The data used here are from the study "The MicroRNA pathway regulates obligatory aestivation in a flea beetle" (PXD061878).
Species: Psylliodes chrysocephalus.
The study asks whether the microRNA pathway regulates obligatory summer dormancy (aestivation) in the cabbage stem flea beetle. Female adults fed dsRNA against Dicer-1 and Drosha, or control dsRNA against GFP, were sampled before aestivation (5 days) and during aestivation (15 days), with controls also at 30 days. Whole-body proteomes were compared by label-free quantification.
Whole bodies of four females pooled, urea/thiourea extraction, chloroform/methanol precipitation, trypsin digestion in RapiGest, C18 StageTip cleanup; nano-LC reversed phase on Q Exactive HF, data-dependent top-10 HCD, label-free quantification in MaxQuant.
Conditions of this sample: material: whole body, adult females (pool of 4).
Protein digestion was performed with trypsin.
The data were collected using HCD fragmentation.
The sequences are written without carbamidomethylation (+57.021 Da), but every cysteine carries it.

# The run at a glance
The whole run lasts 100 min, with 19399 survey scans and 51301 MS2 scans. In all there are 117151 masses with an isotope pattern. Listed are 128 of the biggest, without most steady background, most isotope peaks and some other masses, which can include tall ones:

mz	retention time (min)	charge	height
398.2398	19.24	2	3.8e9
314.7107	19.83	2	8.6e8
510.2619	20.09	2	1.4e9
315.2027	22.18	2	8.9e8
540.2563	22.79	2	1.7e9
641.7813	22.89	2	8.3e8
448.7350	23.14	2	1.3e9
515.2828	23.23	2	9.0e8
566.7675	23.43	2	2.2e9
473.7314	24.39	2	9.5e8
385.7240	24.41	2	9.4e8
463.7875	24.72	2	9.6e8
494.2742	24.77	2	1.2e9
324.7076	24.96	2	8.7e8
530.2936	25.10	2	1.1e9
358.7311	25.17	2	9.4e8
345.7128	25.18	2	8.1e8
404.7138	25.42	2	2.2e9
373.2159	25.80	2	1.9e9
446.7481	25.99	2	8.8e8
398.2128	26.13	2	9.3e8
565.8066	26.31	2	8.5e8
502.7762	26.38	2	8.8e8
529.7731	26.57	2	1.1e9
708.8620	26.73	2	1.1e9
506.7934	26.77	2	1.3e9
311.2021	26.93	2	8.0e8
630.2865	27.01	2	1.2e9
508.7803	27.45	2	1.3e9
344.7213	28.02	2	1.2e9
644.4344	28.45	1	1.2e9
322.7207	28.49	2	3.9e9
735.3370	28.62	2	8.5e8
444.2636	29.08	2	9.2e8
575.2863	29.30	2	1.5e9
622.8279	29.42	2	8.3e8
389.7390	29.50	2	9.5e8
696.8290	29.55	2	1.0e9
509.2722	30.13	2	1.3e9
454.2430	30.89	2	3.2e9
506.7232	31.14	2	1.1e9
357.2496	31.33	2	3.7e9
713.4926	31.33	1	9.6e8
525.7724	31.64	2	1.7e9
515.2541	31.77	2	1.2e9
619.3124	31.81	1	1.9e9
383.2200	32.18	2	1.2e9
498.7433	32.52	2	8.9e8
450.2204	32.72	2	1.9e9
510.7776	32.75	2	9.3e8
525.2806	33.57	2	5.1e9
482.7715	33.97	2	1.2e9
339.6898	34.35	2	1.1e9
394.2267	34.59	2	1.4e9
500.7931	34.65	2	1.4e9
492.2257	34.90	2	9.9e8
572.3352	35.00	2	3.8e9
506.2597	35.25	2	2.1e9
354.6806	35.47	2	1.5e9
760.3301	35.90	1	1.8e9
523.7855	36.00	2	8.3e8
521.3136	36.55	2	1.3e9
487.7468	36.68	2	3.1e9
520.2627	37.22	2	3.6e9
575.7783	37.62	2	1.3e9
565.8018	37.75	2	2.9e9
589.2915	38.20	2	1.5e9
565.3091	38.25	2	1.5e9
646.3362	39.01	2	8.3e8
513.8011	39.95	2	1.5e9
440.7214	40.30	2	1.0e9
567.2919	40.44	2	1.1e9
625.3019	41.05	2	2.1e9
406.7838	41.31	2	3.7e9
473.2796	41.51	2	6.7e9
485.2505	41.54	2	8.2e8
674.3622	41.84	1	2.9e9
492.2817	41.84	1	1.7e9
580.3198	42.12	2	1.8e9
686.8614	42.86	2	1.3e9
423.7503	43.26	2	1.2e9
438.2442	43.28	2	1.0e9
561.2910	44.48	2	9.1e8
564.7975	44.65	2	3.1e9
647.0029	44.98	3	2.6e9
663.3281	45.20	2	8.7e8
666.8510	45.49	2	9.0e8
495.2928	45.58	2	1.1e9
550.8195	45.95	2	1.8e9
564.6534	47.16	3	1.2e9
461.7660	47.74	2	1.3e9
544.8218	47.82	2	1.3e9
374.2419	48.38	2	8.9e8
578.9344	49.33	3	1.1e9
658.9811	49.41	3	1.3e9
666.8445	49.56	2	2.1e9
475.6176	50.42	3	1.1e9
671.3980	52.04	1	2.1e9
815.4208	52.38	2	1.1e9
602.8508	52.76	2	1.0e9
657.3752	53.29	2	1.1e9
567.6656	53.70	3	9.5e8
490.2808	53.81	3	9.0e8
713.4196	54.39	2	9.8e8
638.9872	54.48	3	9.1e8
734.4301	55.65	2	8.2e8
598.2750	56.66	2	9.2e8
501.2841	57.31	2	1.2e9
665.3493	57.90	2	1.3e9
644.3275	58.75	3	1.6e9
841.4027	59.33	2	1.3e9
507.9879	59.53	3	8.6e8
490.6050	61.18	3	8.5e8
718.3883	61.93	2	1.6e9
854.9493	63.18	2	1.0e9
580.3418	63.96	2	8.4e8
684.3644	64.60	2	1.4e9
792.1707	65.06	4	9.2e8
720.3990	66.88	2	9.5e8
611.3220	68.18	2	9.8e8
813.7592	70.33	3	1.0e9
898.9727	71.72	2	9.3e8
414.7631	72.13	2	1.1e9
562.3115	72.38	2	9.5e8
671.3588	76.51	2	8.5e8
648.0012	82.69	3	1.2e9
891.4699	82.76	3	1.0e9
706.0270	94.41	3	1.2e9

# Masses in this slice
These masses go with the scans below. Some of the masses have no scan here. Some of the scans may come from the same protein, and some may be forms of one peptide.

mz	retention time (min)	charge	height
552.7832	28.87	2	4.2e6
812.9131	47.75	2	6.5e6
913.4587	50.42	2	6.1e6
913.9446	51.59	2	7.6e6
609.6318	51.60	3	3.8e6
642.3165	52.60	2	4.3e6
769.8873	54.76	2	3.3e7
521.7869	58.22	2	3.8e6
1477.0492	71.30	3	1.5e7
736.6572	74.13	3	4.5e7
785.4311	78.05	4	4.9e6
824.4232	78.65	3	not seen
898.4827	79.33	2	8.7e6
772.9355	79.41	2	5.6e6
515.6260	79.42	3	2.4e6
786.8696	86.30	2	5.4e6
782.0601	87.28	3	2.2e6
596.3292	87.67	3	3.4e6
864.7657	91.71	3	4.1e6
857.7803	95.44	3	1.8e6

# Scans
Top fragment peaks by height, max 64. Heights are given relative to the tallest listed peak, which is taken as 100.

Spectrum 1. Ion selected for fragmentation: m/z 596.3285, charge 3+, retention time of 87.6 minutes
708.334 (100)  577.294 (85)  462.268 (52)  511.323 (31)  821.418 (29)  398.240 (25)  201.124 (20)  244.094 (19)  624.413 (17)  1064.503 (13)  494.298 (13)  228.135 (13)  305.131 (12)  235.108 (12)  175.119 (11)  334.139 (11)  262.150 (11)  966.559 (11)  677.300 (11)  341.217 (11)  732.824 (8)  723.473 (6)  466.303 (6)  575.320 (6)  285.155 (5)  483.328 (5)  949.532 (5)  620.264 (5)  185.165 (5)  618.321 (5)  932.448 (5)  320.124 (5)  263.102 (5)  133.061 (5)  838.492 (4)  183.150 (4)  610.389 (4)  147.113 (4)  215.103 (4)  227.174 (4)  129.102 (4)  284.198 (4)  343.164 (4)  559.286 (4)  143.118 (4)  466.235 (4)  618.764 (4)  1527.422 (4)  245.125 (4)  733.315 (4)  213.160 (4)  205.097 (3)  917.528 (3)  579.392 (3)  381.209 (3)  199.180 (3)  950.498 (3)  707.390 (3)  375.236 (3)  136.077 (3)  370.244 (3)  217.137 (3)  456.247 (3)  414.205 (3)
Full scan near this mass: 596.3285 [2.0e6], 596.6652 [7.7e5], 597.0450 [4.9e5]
Assigned peaks: 175.119 = y1, 262.150 = y2, 375.236 = y3, 462.268 = y4, 577.294 = y5, 708.334 = y6, 821.418 = y7, 1064.503 = y9, 284.198 = b3, 398.240 = b4, 511.323 = b5, 624.413 = b6, 723.473 = b7, 966.559 = b9, 245.125 = y2-17, 559.286 = y5-18, 932.448 = y8-17, 466.235 = y8-18^2+, 381.209 = b4-17, 494.298 = b5-17, 949.532 = b9-17, 143.118 = a2, 370.244 = a4, 483.328 = a5, 185.165 = internal LV-28, 199.180 = internal IL-28, 201.124 = internal SI, 213.160 = internal LV, 215.103 = internal VD, 227.174 = internal IL, 228.135 = internal IN, 244.094 = internal DQ, 285.155 = internal GIN, 341.217 = internal INI, 456.247 = internal LVDQ
Potential peptides:
  LGINILVDQLMDSISR [0.99]

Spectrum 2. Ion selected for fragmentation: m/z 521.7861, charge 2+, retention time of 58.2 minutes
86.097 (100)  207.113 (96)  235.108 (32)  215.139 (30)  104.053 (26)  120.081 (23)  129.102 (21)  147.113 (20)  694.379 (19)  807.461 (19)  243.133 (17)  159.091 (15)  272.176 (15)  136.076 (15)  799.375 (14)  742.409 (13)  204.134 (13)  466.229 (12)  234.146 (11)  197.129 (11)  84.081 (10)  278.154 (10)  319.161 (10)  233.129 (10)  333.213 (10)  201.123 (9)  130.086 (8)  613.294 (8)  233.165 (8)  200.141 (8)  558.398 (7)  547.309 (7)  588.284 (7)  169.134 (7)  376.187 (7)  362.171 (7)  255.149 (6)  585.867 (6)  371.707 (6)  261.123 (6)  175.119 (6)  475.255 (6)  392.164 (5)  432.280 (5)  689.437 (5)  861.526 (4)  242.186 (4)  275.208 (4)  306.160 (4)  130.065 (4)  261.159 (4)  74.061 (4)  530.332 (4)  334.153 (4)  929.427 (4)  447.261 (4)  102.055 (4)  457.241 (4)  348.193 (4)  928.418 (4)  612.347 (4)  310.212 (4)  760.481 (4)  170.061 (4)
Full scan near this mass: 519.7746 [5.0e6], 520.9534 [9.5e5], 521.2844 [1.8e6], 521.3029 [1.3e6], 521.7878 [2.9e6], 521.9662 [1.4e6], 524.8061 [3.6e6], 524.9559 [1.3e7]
Assigned peaks: 147.113 = y1, 234.146 = y2, 333.213 = y3, 432.280 = y4, 547.309 = y5, 694.379 = y6, 807.461 = y7, 235.108 = b2, 348.193 = b3, 129.102 = y1-18, 130.086 = y1-17, 207.113 = a2, 233.165 = internal FL-28, 261.159 = internal FL, 362.171 = internal FDV, 376.187 = internal LFD, 475.255 = internal LFDV, 84.081 = Imm-K-17, 86.097 = Imm-L/I, 120.081 = Imm-F
Potential peptides:
  SFLFDVVSK at M+1 [0.99]

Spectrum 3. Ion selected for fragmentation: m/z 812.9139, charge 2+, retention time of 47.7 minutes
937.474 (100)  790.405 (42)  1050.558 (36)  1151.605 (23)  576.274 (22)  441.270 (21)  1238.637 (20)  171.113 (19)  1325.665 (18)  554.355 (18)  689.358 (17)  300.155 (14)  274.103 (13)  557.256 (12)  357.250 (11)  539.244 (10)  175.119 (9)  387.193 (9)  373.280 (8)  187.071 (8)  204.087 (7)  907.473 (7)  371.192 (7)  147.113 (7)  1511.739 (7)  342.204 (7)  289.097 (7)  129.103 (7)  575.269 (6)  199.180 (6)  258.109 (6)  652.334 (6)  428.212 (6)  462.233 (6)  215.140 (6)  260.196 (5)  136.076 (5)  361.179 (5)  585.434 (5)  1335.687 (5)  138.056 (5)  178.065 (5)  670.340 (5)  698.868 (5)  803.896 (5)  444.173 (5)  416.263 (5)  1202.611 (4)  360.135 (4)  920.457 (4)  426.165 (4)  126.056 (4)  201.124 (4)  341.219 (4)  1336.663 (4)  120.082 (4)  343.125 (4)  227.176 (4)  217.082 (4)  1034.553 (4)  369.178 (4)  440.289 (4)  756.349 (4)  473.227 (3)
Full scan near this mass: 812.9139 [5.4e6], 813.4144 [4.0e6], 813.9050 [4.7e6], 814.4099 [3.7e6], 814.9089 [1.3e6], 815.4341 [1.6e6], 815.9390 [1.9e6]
Assigned peaks: none
Potential peptides: no peptide assigned

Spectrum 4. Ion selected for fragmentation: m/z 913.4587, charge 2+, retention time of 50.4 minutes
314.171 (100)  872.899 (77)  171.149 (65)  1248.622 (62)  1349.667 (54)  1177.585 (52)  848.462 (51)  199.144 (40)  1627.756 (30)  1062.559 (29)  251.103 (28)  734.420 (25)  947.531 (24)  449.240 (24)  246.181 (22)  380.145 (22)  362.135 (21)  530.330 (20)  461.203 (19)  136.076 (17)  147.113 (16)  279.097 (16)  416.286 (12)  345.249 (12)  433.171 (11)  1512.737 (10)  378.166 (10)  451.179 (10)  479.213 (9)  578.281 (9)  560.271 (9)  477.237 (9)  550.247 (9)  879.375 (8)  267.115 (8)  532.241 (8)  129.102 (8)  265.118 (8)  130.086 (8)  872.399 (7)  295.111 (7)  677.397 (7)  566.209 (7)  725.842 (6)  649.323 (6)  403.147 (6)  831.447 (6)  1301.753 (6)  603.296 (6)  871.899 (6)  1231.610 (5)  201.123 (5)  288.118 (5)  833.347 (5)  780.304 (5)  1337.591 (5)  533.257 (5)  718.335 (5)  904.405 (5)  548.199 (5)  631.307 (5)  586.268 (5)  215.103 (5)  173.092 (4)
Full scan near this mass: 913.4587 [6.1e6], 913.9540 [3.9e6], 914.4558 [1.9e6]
Assigned peaks: 147.113 = y1, 246.181 = y2, 345.249 = y3, 416.286 = y4, 530.330 = y5, 677.397 = y6, 734.420 = y7, 848.462 = y8, 947.531 = y9, 1062.559 = y10, 1177.585 = y11, 1248.622 = y12, 1349.667 = y13, 1512.737 = y14, 1627.756 = y15, 199.144 = b2, 314.171 = b3, 477.237 = b4, 578.281 = b5, 649.323 = b6, 879.375 = b8, 129.102 = y1-18, 130.086 = y1-17, 560.271 = b5-18, 631.307 = b6-18, 171.149 = a2, 449.240 = a4, 173.092 = internal TA, 215.103 = internal VD, 251.103 = internal DY-28, 265.118 = internal YT, 279.097 = internal DY, 288.118 = internal TAD, 362.135 = internal DYT-18, 378.166 = internal VDY, 380.145 = internal DYT, 403.147 = internal TADD, 451.179 = internal DYTA, 479.213 = internal VDYT, 136.076 = Imm-Y
Potential peptides:
  VVDYTADDVNGFNAVVK [0.90]

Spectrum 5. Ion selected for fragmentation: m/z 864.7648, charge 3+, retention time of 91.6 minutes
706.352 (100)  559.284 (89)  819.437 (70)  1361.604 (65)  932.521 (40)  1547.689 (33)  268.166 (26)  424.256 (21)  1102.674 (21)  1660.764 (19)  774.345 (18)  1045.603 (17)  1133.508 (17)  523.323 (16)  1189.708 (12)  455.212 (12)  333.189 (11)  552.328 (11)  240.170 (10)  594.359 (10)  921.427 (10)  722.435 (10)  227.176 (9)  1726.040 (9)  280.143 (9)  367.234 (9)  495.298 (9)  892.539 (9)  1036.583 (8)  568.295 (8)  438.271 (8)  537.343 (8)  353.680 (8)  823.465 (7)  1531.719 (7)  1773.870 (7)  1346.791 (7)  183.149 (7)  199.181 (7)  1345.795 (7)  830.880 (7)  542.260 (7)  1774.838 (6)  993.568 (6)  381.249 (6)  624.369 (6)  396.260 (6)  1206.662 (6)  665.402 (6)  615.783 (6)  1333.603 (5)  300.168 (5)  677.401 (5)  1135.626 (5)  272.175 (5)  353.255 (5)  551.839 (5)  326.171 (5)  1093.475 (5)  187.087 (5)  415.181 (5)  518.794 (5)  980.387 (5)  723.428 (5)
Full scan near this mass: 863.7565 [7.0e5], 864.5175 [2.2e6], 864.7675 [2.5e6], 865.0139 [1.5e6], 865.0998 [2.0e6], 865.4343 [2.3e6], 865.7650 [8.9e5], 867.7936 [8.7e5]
Assigned peaks: 333.189 = y3, 559.284 = y5, 280.143 = y5^2+, 706.352 = y6, 353.680 = y6^2+, 819.437 = y7, 932.521 = y8, 1045.603 = y9, 326.171 = b3, 455.212 = b4, 568.295 = b5, 921.427 = b8, 1133.508 = b10, 615.783 = b11^2+, 1361.604 = b12, 1547.689 = b13, 774.345 = b13^2+, 1660.764 = b14, 830.880 = b14^2+, 1773.870 = b15, 542.260 = y5-17, 1333.603 = a12, 199.181 = internal LL-28, 227.176 = internal LL, 272.175 = internal WL-28, 300.168 = internal WL, 415.181 = internal PMW
Potential peptides:
  [Gln->pyro-Glu]-QITELSEHPDPMWLLLFPEGTR [0.99]

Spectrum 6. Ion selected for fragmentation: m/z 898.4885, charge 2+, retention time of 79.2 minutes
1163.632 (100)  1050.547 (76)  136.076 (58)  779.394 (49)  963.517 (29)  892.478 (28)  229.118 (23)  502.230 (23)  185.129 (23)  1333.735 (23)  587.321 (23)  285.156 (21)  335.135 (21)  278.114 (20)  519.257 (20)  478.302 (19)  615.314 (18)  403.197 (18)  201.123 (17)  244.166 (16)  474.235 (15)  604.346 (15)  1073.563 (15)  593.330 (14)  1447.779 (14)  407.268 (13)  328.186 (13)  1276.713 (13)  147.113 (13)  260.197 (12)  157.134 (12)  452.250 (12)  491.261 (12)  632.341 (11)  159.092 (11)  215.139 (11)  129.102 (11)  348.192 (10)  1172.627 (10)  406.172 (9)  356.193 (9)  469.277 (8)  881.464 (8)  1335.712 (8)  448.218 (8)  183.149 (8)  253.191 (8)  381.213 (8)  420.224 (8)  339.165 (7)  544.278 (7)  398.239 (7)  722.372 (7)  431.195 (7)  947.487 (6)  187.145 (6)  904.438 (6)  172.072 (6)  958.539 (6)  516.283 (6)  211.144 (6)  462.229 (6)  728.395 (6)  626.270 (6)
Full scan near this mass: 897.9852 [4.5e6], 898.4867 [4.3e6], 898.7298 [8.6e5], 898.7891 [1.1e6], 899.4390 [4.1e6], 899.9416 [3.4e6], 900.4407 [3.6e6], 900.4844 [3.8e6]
Assigned peaks: 147.113 = y1, 260.197 = y2, 407.268 = y3, 478.302 = y4, 593.330 = y5, 722.372 = y6, 779.394 = y7, 892.478 = y8, 963.517 = y9, 1050.547 = y10, 1163.632 = y11, 1276.713 = y12, 1333.735 = y13, 1447.779 = y14, 185.129 = b2, 348.192 = b3, 519.257 = b5, 632.341 = b6, 129.102 = y1-18, 502.230 = b5-17, 615.314 = b6-17, 728.395 = b7-17, 157.134 = a2, 491.261 = a5, 604.346 = a6, 172.072 = internal NG, 201.123 = internal LS, 278.114 = internal YN, 285.156 = internal NGI, 335.135 = internal YNG, 398.239 = internal NGIL, 406.172 = internal AYNG, 448.218 = internal YNGI, 136.076 = Imm-Y
Potential peptides:
  LAYNGILSALGEDAFLK at M+1 [0.99]

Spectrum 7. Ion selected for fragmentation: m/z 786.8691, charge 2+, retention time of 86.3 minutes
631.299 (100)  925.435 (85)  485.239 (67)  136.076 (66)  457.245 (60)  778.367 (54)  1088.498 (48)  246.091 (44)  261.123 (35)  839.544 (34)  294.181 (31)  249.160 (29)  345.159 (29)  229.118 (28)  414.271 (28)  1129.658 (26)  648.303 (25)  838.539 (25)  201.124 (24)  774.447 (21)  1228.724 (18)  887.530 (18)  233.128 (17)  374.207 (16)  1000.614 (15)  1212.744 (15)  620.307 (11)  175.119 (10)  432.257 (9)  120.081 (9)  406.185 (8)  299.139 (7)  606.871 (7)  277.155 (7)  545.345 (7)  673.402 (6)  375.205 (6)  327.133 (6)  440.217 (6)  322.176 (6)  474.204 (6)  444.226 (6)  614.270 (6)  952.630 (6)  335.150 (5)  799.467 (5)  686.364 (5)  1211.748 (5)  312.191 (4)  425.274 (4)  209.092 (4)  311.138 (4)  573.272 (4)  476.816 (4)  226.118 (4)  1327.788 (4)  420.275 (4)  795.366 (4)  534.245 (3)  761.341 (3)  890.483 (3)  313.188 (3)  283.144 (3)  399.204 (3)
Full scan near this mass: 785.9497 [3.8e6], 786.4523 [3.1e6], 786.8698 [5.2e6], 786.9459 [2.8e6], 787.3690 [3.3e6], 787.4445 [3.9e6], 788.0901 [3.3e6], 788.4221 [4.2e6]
Assigned peaks: 175.119 = y1, 335.150 = y2, 406.185 = y3, 534.245 = y4, 631.299 = y5, 778.367 = y6, 925.435 = y7, 1088.498 = y8, 209.092 = b2, 322.176 = b3, 485.239 = b4, 648.303 = b5, 795.366 = b6, 614.270 = y5-17, 761.341 = y6-17, 294.181 = a3, 457.245 = a4, 620.307 = a5, 226.118 = internal PQ, 249.160 = internal LY-28, 277.155 = internal LY, 283.144 = internal YF-28, 299.139 = internal YY-28, 311.138 = internal YF, 327.133 = internal YY, 374.207 = internal PLY, 440.217 = internal LYY, 444.226 = internal FPQA, 474.204 = internal YYF, 120.081 = Imm-F, 136.076 = Imm-Y
Potential peptides:
  [Gln->pyro-Glu]-QPLYYFFPQACR [0.99]

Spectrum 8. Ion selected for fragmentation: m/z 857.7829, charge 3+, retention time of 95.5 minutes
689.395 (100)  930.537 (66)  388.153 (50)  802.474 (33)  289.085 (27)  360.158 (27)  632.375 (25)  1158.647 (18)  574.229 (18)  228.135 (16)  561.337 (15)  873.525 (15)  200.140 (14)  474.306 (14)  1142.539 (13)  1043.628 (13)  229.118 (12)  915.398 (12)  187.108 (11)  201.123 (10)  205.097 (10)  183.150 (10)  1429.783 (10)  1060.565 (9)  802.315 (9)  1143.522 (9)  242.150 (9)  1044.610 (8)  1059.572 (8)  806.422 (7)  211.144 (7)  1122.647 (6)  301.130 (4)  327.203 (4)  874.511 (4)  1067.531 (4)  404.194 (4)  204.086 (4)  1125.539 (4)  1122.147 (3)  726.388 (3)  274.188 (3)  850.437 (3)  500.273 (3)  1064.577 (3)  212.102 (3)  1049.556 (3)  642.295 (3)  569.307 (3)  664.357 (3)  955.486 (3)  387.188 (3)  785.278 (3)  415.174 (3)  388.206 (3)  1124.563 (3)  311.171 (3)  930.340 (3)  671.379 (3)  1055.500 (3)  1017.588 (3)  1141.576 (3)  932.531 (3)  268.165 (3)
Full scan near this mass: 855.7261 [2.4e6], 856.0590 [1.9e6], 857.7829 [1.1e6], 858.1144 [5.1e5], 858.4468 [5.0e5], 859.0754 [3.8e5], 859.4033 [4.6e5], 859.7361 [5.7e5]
Assigned peaks: 274.188 = y2, 474.306 = y4, 561.337 = y5, 632.375 = y6, 689.395 = y7, 802.474 = y8, 873.525 = y9, 930.537 = y10, 1043.628 = y11, 1158.647 = y12, 1429.783 = y15, 289.085 = b2, 388.153 = b3, 574.229 = b4, 802.315 = b6, 915.398 = b7, 1142.539 = b9, 671.379 = y7-18, 785.278 = b6-17, 360.158 = a3, 200.140 = internal NL-28, 201.123 = internal SI, 228.135 = internal NL, 229.118 = internal LD, 242.150 = internal IGA, 301.130 = internal WN, 387.188 = internal GTLD, 415.174 = internal WNN
Potential peptides:
  [Acetyl]-MDVWNNLNLGTLDIGAIGASSIVR [0.99]

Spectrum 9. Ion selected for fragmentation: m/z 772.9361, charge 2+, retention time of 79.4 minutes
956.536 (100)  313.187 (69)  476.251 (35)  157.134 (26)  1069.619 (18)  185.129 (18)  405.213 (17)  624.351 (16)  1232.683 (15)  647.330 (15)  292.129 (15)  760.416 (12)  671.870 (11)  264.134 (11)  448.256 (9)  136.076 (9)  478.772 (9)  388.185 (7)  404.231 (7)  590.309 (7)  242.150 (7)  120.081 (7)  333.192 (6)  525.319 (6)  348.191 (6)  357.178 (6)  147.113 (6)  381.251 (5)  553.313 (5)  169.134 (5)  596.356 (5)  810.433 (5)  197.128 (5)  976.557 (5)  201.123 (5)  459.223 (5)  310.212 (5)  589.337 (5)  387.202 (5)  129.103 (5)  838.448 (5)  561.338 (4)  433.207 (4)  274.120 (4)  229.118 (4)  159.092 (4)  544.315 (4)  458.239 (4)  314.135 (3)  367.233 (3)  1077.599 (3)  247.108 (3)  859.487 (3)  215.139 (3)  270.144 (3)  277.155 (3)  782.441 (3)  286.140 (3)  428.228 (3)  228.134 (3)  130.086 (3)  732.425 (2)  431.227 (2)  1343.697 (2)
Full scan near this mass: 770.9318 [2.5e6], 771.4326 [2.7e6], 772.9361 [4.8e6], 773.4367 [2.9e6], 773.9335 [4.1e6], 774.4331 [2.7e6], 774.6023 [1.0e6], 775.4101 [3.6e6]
Assigned peaks: 147.113 = y1, 333.192 = y2, 404.231 = y3, 590.309 = y4, 647.330 = y5, 760.416 = y6, 859.487 = y7, 956.536 = y8, 478.772 = y8^2+, 1069.619 = y9, 1232.683 = y10, 185.129 = b2, 313.187 = b3, 476.251 = b4, 589.337 = b5, 129.103 = y1-18, 130.086 = y1-17, 387.202 = y3-17, 458.239 = b4-18, 459.223 = b4-17, 157.134 = a2, 448.256 = a4, 561.338 = a5, 169.134 = internal PV-28, 197.128 = internal PV, 242.150 = internal IQ, 264.134 = internal QY-28, 277.155 = internal YL, 292.129 = internal QY, 310.212 = internal LPV, 367.233 = internal PVLG, 405.213 = internal IQY, 428.228 = internal LGWA, 553.313 = internal PVLGW, 624.351 = internal PVLGWA, 136.076 = Imm-Y, 159.092 = Imm-W
Potential peptides:
  AIQYLPVLGWAWK [0.99]

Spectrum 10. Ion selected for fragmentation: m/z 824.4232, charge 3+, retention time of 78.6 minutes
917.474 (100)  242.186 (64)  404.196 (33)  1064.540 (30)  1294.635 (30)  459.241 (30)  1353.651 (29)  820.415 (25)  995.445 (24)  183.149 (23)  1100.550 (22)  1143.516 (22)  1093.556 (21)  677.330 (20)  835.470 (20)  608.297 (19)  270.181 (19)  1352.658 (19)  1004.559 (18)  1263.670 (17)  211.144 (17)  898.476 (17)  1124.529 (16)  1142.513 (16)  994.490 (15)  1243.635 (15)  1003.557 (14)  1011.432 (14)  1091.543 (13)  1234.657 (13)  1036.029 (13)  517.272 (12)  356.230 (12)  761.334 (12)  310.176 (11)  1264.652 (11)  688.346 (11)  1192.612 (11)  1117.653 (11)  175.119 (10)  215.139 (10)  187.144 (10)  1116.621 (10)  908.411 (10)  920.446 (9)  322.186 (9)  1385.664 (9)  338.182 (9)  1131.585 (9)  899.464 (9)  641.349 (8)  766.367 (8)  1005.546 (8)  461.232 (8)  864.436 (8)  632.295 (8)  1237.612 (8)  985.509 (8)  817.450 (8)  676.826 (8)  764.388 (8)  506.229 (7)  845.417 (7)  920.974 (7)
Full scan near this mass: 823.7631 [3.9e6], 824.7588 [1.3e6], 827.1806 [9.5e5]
Assigned peaks: 310.176 = y2, 820.415 = y7, 917.474 = y8, 459.241 = y8^2+, 1064.540 = y9, 1234.657 = y11, 688.346 = b6, 506.229 = b8^2+, 1124.529 = b9, 1237.612 = b10, 1294.635 = b11, 899.464 = y8-18
Potential peptides:
  KTDETLYCLLGIFPPANIDYK [0.90]

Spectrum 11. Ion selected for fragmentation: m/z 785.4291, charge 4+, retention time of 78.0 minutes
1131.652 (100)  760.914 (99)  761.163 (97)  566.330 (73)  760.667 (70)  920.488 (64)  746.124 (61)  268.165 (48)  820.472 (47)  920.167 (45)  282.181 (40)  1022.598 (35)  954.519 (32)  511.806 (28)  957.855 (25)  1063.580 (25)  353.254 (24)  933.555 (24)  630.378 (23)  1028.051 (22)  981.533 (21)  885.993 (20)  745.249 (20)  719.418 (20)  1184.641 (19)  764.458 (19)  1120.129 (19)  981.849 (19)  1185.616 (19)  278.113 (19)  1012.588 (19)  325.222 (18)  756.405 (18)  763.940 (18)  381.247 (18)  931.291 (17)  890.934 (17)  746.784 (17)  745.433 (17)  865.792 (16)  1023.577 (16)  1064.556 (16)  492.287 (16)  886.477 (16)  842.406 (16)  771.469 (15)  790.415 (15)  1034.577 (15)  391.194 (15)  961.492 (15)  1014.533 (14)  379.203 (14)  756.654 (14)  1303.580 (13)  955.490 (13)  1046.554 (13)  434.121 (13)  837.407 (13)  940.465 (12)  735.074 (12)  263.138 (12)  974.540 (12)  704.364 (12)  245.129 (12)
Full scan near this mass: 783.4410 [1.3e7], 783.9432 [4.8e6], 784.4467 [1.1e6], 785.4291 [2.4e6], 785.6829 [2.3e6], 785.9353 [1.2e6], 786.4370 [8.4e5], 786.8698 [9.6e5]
Assigned peaks: 379.203 = y3, 492.287 = y4, 719.418 = y6, 820.472 = y7, 933.555 = y8, 1131.652 = y10, 566.330 = y10^2+, 630.378 = y11^2+, 885.993 = y16^2+, 954.519 = y17^2+, 1028.051 = y18^2+, 1063.580 = y19^2+, 1120.129 = y20^2+, 1184.641 = y21^2+, 865.792 = y23^3+, 920.167 = y24^3+, 957.855 = y25^3+, 981.533 = y26^3+, 760.667 = y27^4+, 268.165 = b3, 381.247 = b4, 842.406 = b15^2+, 890.934 = b16^2+, 940.465 = b17^2+, 353.254 = a4, 282.181 = internal PAI, 325.222 = internal PVK, 760.914 = y27^4+ 13C, 761.163 = y27^4+ 13C2
Potential peptides:
  VPAIYNIELAFHEDAPVKPTITNLLFGR [0.99]

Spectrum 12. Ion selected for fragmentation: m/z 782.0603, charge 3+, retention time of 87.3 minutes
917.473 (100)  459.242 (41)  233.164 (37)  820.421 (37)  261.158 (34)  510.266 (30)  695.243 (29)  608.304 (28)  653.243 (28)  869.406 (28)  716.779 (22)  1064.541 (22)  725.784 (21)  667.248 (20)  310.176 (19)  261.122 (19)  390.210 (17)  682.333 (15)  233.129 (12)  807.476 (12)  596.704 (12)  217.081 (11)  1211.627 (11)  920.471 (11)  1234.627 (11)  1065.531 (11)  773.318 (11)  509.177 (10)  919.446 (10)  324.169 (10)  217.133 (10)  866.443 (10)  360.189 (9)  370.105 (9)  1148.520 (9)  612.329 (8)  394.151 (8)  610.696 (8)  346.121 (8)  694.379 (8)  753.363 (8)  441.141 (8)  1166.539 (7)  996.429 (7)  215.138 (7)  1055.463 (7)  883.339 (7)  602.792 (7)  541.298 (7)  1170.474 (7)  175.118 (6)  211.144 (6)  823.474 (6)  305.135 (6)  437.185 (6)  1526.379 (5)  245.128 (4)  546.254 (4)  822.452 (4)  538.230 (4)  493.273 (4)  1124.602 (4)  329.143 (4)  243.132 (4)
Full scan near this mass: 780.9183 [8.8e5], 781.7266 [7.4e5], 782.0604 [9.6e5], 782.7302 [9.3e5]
Assigned peaks: 310.176 = y2, 820.421 = y7, 917.473 = y8, 459.242 = y8^2+, 1064.541 = y9, 1234.627 = y11, 217.081 = b2, 346.121 = b3, 883.339 = b7, 996.429 = b8, 1166.539 = b10, 1148.520 = b10-18, 437.185 = internal LYC, 493.273 = internal PPANI, 538.230 = internal TLYC, 608.304 = internal PPANID
Potential peptides:
  TDETLYCLLGIFPPANIDYK at M+1 [0.99]

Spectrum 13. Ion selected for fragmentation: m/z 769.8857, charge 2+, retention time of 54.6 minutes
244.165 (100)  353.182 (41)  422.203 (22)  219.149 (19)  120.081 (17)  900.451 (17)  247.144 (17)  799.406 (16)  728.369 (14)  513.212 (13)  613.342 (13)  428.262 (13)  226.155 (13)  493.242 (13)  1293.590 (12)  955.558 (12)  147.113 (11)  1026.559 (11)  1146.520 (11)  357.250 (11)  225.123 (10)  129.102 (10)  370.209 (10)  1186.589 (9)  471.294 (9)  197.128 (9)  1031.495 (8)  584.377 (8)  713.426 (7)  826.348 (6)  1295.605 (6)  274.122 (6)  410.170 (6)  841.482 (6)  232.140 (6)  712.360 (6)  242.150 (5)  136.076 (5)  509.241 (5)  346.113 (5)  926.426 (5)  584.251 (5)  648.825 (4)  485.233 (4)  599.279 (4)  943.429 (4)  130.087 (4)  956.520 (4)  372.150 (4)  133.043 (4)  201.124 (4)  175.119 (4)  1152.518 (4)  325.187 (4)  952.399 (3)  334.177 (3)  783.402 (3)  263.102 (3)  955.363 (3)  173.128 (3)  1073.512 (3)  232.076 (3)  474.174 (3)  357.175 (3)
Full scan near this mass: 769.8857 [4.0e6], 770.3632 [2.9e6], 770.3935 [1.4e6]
Assigned peaks: none
Potential peptides: unassigned
A peptide near this m/z would explain some peaks: VFFDMTADGQPVGR (2+), giving 175.119 = y1, 232.140 = y2, 247.144 = b2, 428.262 = y4, 509.241 = b4, 613.342 = y6, 728.369 = y7, 799.406 = y8, 900.451 = y9, 1031.495 = y10, 1146.520 = y11, 1293.590 = y12

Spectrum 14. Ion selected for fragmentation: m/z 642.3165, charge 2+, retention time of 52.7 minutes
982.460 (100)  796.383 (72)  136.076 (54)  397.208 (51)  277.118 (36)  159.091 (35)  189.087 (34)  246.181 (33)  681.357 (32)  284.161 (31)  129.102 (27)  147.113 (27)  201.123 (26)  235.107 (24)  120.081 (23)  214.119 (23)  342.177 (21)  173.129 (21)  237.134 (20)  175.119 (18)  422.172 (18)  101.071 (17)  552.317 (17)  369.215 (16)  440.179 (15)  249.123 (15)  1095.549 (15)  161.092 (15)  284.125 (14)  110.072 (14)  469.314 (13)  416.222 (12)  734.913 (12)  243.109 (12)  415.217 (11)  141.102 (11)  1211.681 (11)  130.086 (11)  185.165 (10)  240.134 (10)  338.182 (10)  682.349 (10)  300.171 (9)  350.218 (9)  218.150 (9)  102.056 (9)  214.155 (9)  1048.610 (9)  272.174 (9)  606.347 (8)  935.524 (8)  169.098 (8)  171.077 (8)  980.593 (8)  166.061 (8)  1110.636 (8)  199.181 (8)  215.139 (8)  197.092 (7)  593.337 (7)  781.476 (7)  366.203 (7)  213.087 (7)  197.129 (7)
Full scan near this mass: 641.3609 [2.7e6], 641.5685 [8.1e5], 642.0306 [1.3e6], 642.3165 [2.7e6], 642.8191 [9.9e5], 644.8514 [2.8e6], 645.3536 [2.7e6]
Assigned peaks: 175.119 = y1, 338.182 = y2, 552.317 = y4, 681.357 = y5, 796.383 = y6, 982.460 = y7, 1095.549 = y8, 189.087 = b2, 171.077 = b2-18, 284.161 = b3-18, 161.092 = a2, 102.056 = Imm-E, 136.076 = Imm-Y, 159.091 = Imm-W
Potential peptides:
  TSIWDETLYR [0.99]

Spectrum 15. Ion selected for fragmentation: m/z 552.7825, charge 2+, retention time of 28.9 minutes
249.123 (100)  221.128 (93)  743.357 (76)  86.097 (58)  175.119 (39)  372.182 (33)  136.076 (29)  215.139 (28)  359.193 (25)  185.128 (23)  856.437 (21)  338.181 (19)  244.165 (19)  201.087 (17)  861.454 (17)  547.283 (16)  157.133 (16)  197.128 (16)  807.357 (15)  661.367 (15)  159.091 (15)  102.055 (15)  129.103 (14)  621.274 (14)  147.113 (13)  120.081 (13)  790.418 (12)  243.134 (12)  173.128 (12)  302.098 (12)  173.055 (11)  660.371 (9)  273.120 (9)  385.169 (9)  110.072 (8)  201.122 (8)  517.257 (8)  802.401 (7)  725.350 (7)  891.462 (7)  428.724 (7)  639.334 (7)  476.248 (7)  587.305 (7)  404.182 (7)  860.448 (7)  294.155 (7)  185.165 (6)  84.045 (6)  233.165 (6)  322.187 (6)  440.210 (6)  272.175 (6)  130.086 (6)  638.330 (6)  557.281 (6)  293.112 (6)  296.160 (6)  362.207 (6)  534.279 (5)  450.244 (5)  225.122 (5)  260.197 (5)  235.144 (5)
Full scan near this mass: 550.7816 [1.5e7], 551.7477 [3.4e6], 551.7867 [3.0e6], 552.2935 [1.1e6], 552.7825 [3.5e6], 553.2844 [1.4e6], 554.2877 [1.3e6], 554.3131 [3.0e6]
Assigned peaks: 147.113 = y1, 359.193 = y3, 517.257 = y5, 743.357 = y7, 372.182 = y7^2+, 856.437 = y8, 428.724 = y8^2+, 249.123 = b2, 362.207 = b3, 129.103 = y1-18, 130.086 = y1-17, 725.350 = y7-18, 221.128 = a2, 385.169 = internal PEGT, 84.045 = Imm-E-18, 86.097 = Imm-L/I, 102.055 = Imm-E, 120.081 = Imm-F
Potential peptides:
  TFLPEGTPDK [0.99]
Likely also present: ELAELAETAR (2+), giving 175.119 = y1, 243.134 = b2, 476.248 = y4, 547.283 = y5, 660.371 = y6, 860.448 = y8

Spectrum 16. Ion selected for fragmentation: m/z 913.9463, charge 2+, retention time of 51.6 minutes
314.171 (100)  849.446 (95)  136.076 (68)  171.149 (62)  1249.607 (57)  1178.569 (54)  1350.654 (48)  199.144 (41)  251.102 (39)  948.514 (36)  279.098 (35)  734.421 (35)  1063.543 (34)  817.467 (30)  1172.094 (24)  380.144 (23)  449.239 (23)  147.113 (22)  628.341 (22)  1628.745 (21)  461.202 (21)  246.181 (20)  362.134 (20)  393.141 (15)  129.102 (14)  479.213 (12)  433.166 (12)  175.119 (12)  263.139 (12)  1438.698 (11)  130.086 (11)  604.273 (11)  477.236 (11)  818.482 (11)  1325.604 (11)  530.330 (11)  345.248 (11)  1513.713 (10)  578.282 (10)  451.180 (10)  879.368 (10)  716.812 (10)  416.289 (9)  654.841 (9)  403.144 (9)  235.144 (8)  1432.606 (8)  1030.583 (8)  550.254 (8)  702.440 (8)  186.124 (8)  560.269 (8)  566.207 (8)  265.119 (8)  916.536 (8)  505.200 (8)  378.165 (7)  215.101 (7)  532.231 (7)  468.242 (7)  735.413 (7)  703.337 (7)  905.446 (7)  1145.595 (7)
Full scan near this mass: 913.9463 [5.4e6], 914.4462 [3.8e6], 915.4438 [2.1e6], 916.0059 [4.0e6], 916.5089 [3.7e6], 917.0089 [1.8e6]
Compared with scan 4, the neutral mass is about 0.98 Da heavier. Shared peaks include that scan's b5, b8, y1, y2, y3, y4, y5 and y7. Moved by the same mass: scan 4's y8 to 849.446, y9 to 948.514, y10 to 1063.543, y11 to 1178.569, y12 to 1249.607.
Assigned peaks: 147.113 = y1, 246.181 = y2, 345.248 = y3, 416.289 = y4, 530.330 = y5, 734.421 = y7, 849.446 = y8, 948.514 = y9, 1063.543 = y10, 1178.569 = y11, 1249.607 = y12, 1350.654 = y13, 1513.713 = y14, 1628.745 = y15, 199.144 = b2, 314.171 = b3, 477.236 = b4, 578.282 = b5, 879.368 = b8, 129.102 = y1-18, 130.086 = y1-17, 560.269 = b5-18, 171.149 = a2, 449.239 = a4, 215.101 = internal VD, 251.102 = internal DY-28, 265.119 = internal YT, 279.098 = internal DY, 362.134 = internal DYT-18, 378.165 = internal VDY, 380.144 = internal DYT, 403.144 = internal TADD, 451.180 = internal DYTA, 479.213 = internal VDYT, 136.076 = Imm-Y
Potential peptides:
  VVDYTADDVN[Deamidated]GFNAVVK [0.99]

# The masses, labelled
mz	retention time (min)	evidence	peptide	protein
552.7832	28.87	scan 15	TFLPEGTPDK	Scavenger receptor class B member 1 (A0A9P0CXF2)
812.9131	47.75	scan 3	unknown	-
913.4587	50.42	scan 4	VVDYTADDVNGFNAVVK	Uncharacterized protein (A0A9P0GCN1)
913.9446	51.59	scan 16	VVDYTADDVN[Deamidated]GFNAVVK	Uncharacterized protein (A0A9P0GCN1)
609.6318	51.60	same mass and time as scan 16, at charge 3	VVDYTADDVN[Deamidated]GFNAVVK	Uncharacterized protein (A0A9P0GCN1)
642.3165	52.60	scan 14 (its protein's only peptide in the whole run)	TSIWDETLYR	Ras-related GTP-binding protein A (A0A9P0GCN2) (rests on one peptide)
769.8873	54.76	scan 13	unknown	-
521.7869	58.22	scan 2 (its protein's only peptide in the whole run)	SFLFDVVSK at M+1	Ras-related GTP-binding protein C (A0A9P0GF08) (rests on one peptide)
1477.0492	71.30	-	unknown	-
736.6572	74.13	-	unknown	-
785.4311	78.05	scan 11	VPAIYNIELAFHEDAPVKPTITNLLFGR	Phospholipid/glycerol acyltransferase domain-containing protein (A0A9P0GCU9)
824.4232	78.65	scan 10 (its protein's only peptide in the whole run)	KTDETLYCLLGIFPPANIDYK	Titin (A0A9P0DB37) (rests on one peptide)
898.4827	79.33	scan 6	LAYNGILSALGEDAFLK at M+1	Scavenger receptor class B member 1 (A0A9P0CXF2)
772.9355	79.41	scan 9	AIQYLPVLGWAWK	Phospholipid/glycerol acyltransferase domain-containing protein (A0A9P0GCU9)
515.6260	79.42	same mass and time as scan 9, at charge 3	AIQYLPVLGWAWK	Phospholipid/glycerol acyltransferase domain-containing protein (A0A9P0GCU9)
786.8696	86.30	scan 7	[Gln->pyro-Glu]-QPLYYFFPQACR	Scavenger receptor class B member 1 (A0A9P0CXF2)
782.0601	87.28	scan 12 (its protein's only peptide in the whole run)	TDETLYCLLGIFPPANIDYK at M+1	Titin (A0A9P0DB37) (rests on one peptide)
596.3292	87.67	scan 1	LGINILVDQLMDSISR	F-box domain-containing protein (A0A9P0CIM0)
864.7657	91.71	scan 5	[Gln->pyro-Glu]-QITELSEHPDPMWLLLFPEGTR	Phospholipid/glycerol acyltransferase domain-containing protein (A0A9P0GCU9)
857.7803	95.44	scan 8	[Acetyl]-MDVWNNLNLGTLDIGAIGASSIVR	F-box domain-containing protein (A0A9P0CIM0)

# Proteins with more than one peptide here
- Scans 1 and 8: 2 peptides of F-box domain-containing protein (PSYICH_LOCUS166, A0A9P0CIM0). These scans cover residues 1-24 and 422-437 of its 524 residues.
- Scans 5, 9 and 11: 3 peptides of Phospholipid/glycerol acyltransferase domain-containing protein (PSYICH_LOCUS5858, A0A9P0GCU9). These scans cover residues 128-140, 161-182 and 225-252 of its 389 residues.
- Scans 6, 7 and 15: 3 peptides of Scavenger receptor class B member 1 (PSYICH_LOCUS8314, A0A9P0CXF2). These scans cover residues 213-229, 249-258 and 325-336 of its 555 residues.
- Scans 10 and 12: 2 peptides of Titin (PSYICH_LOCUS13790, A0A9P0DB37). These scans cover residues 2290-2310 of its 2575 residues.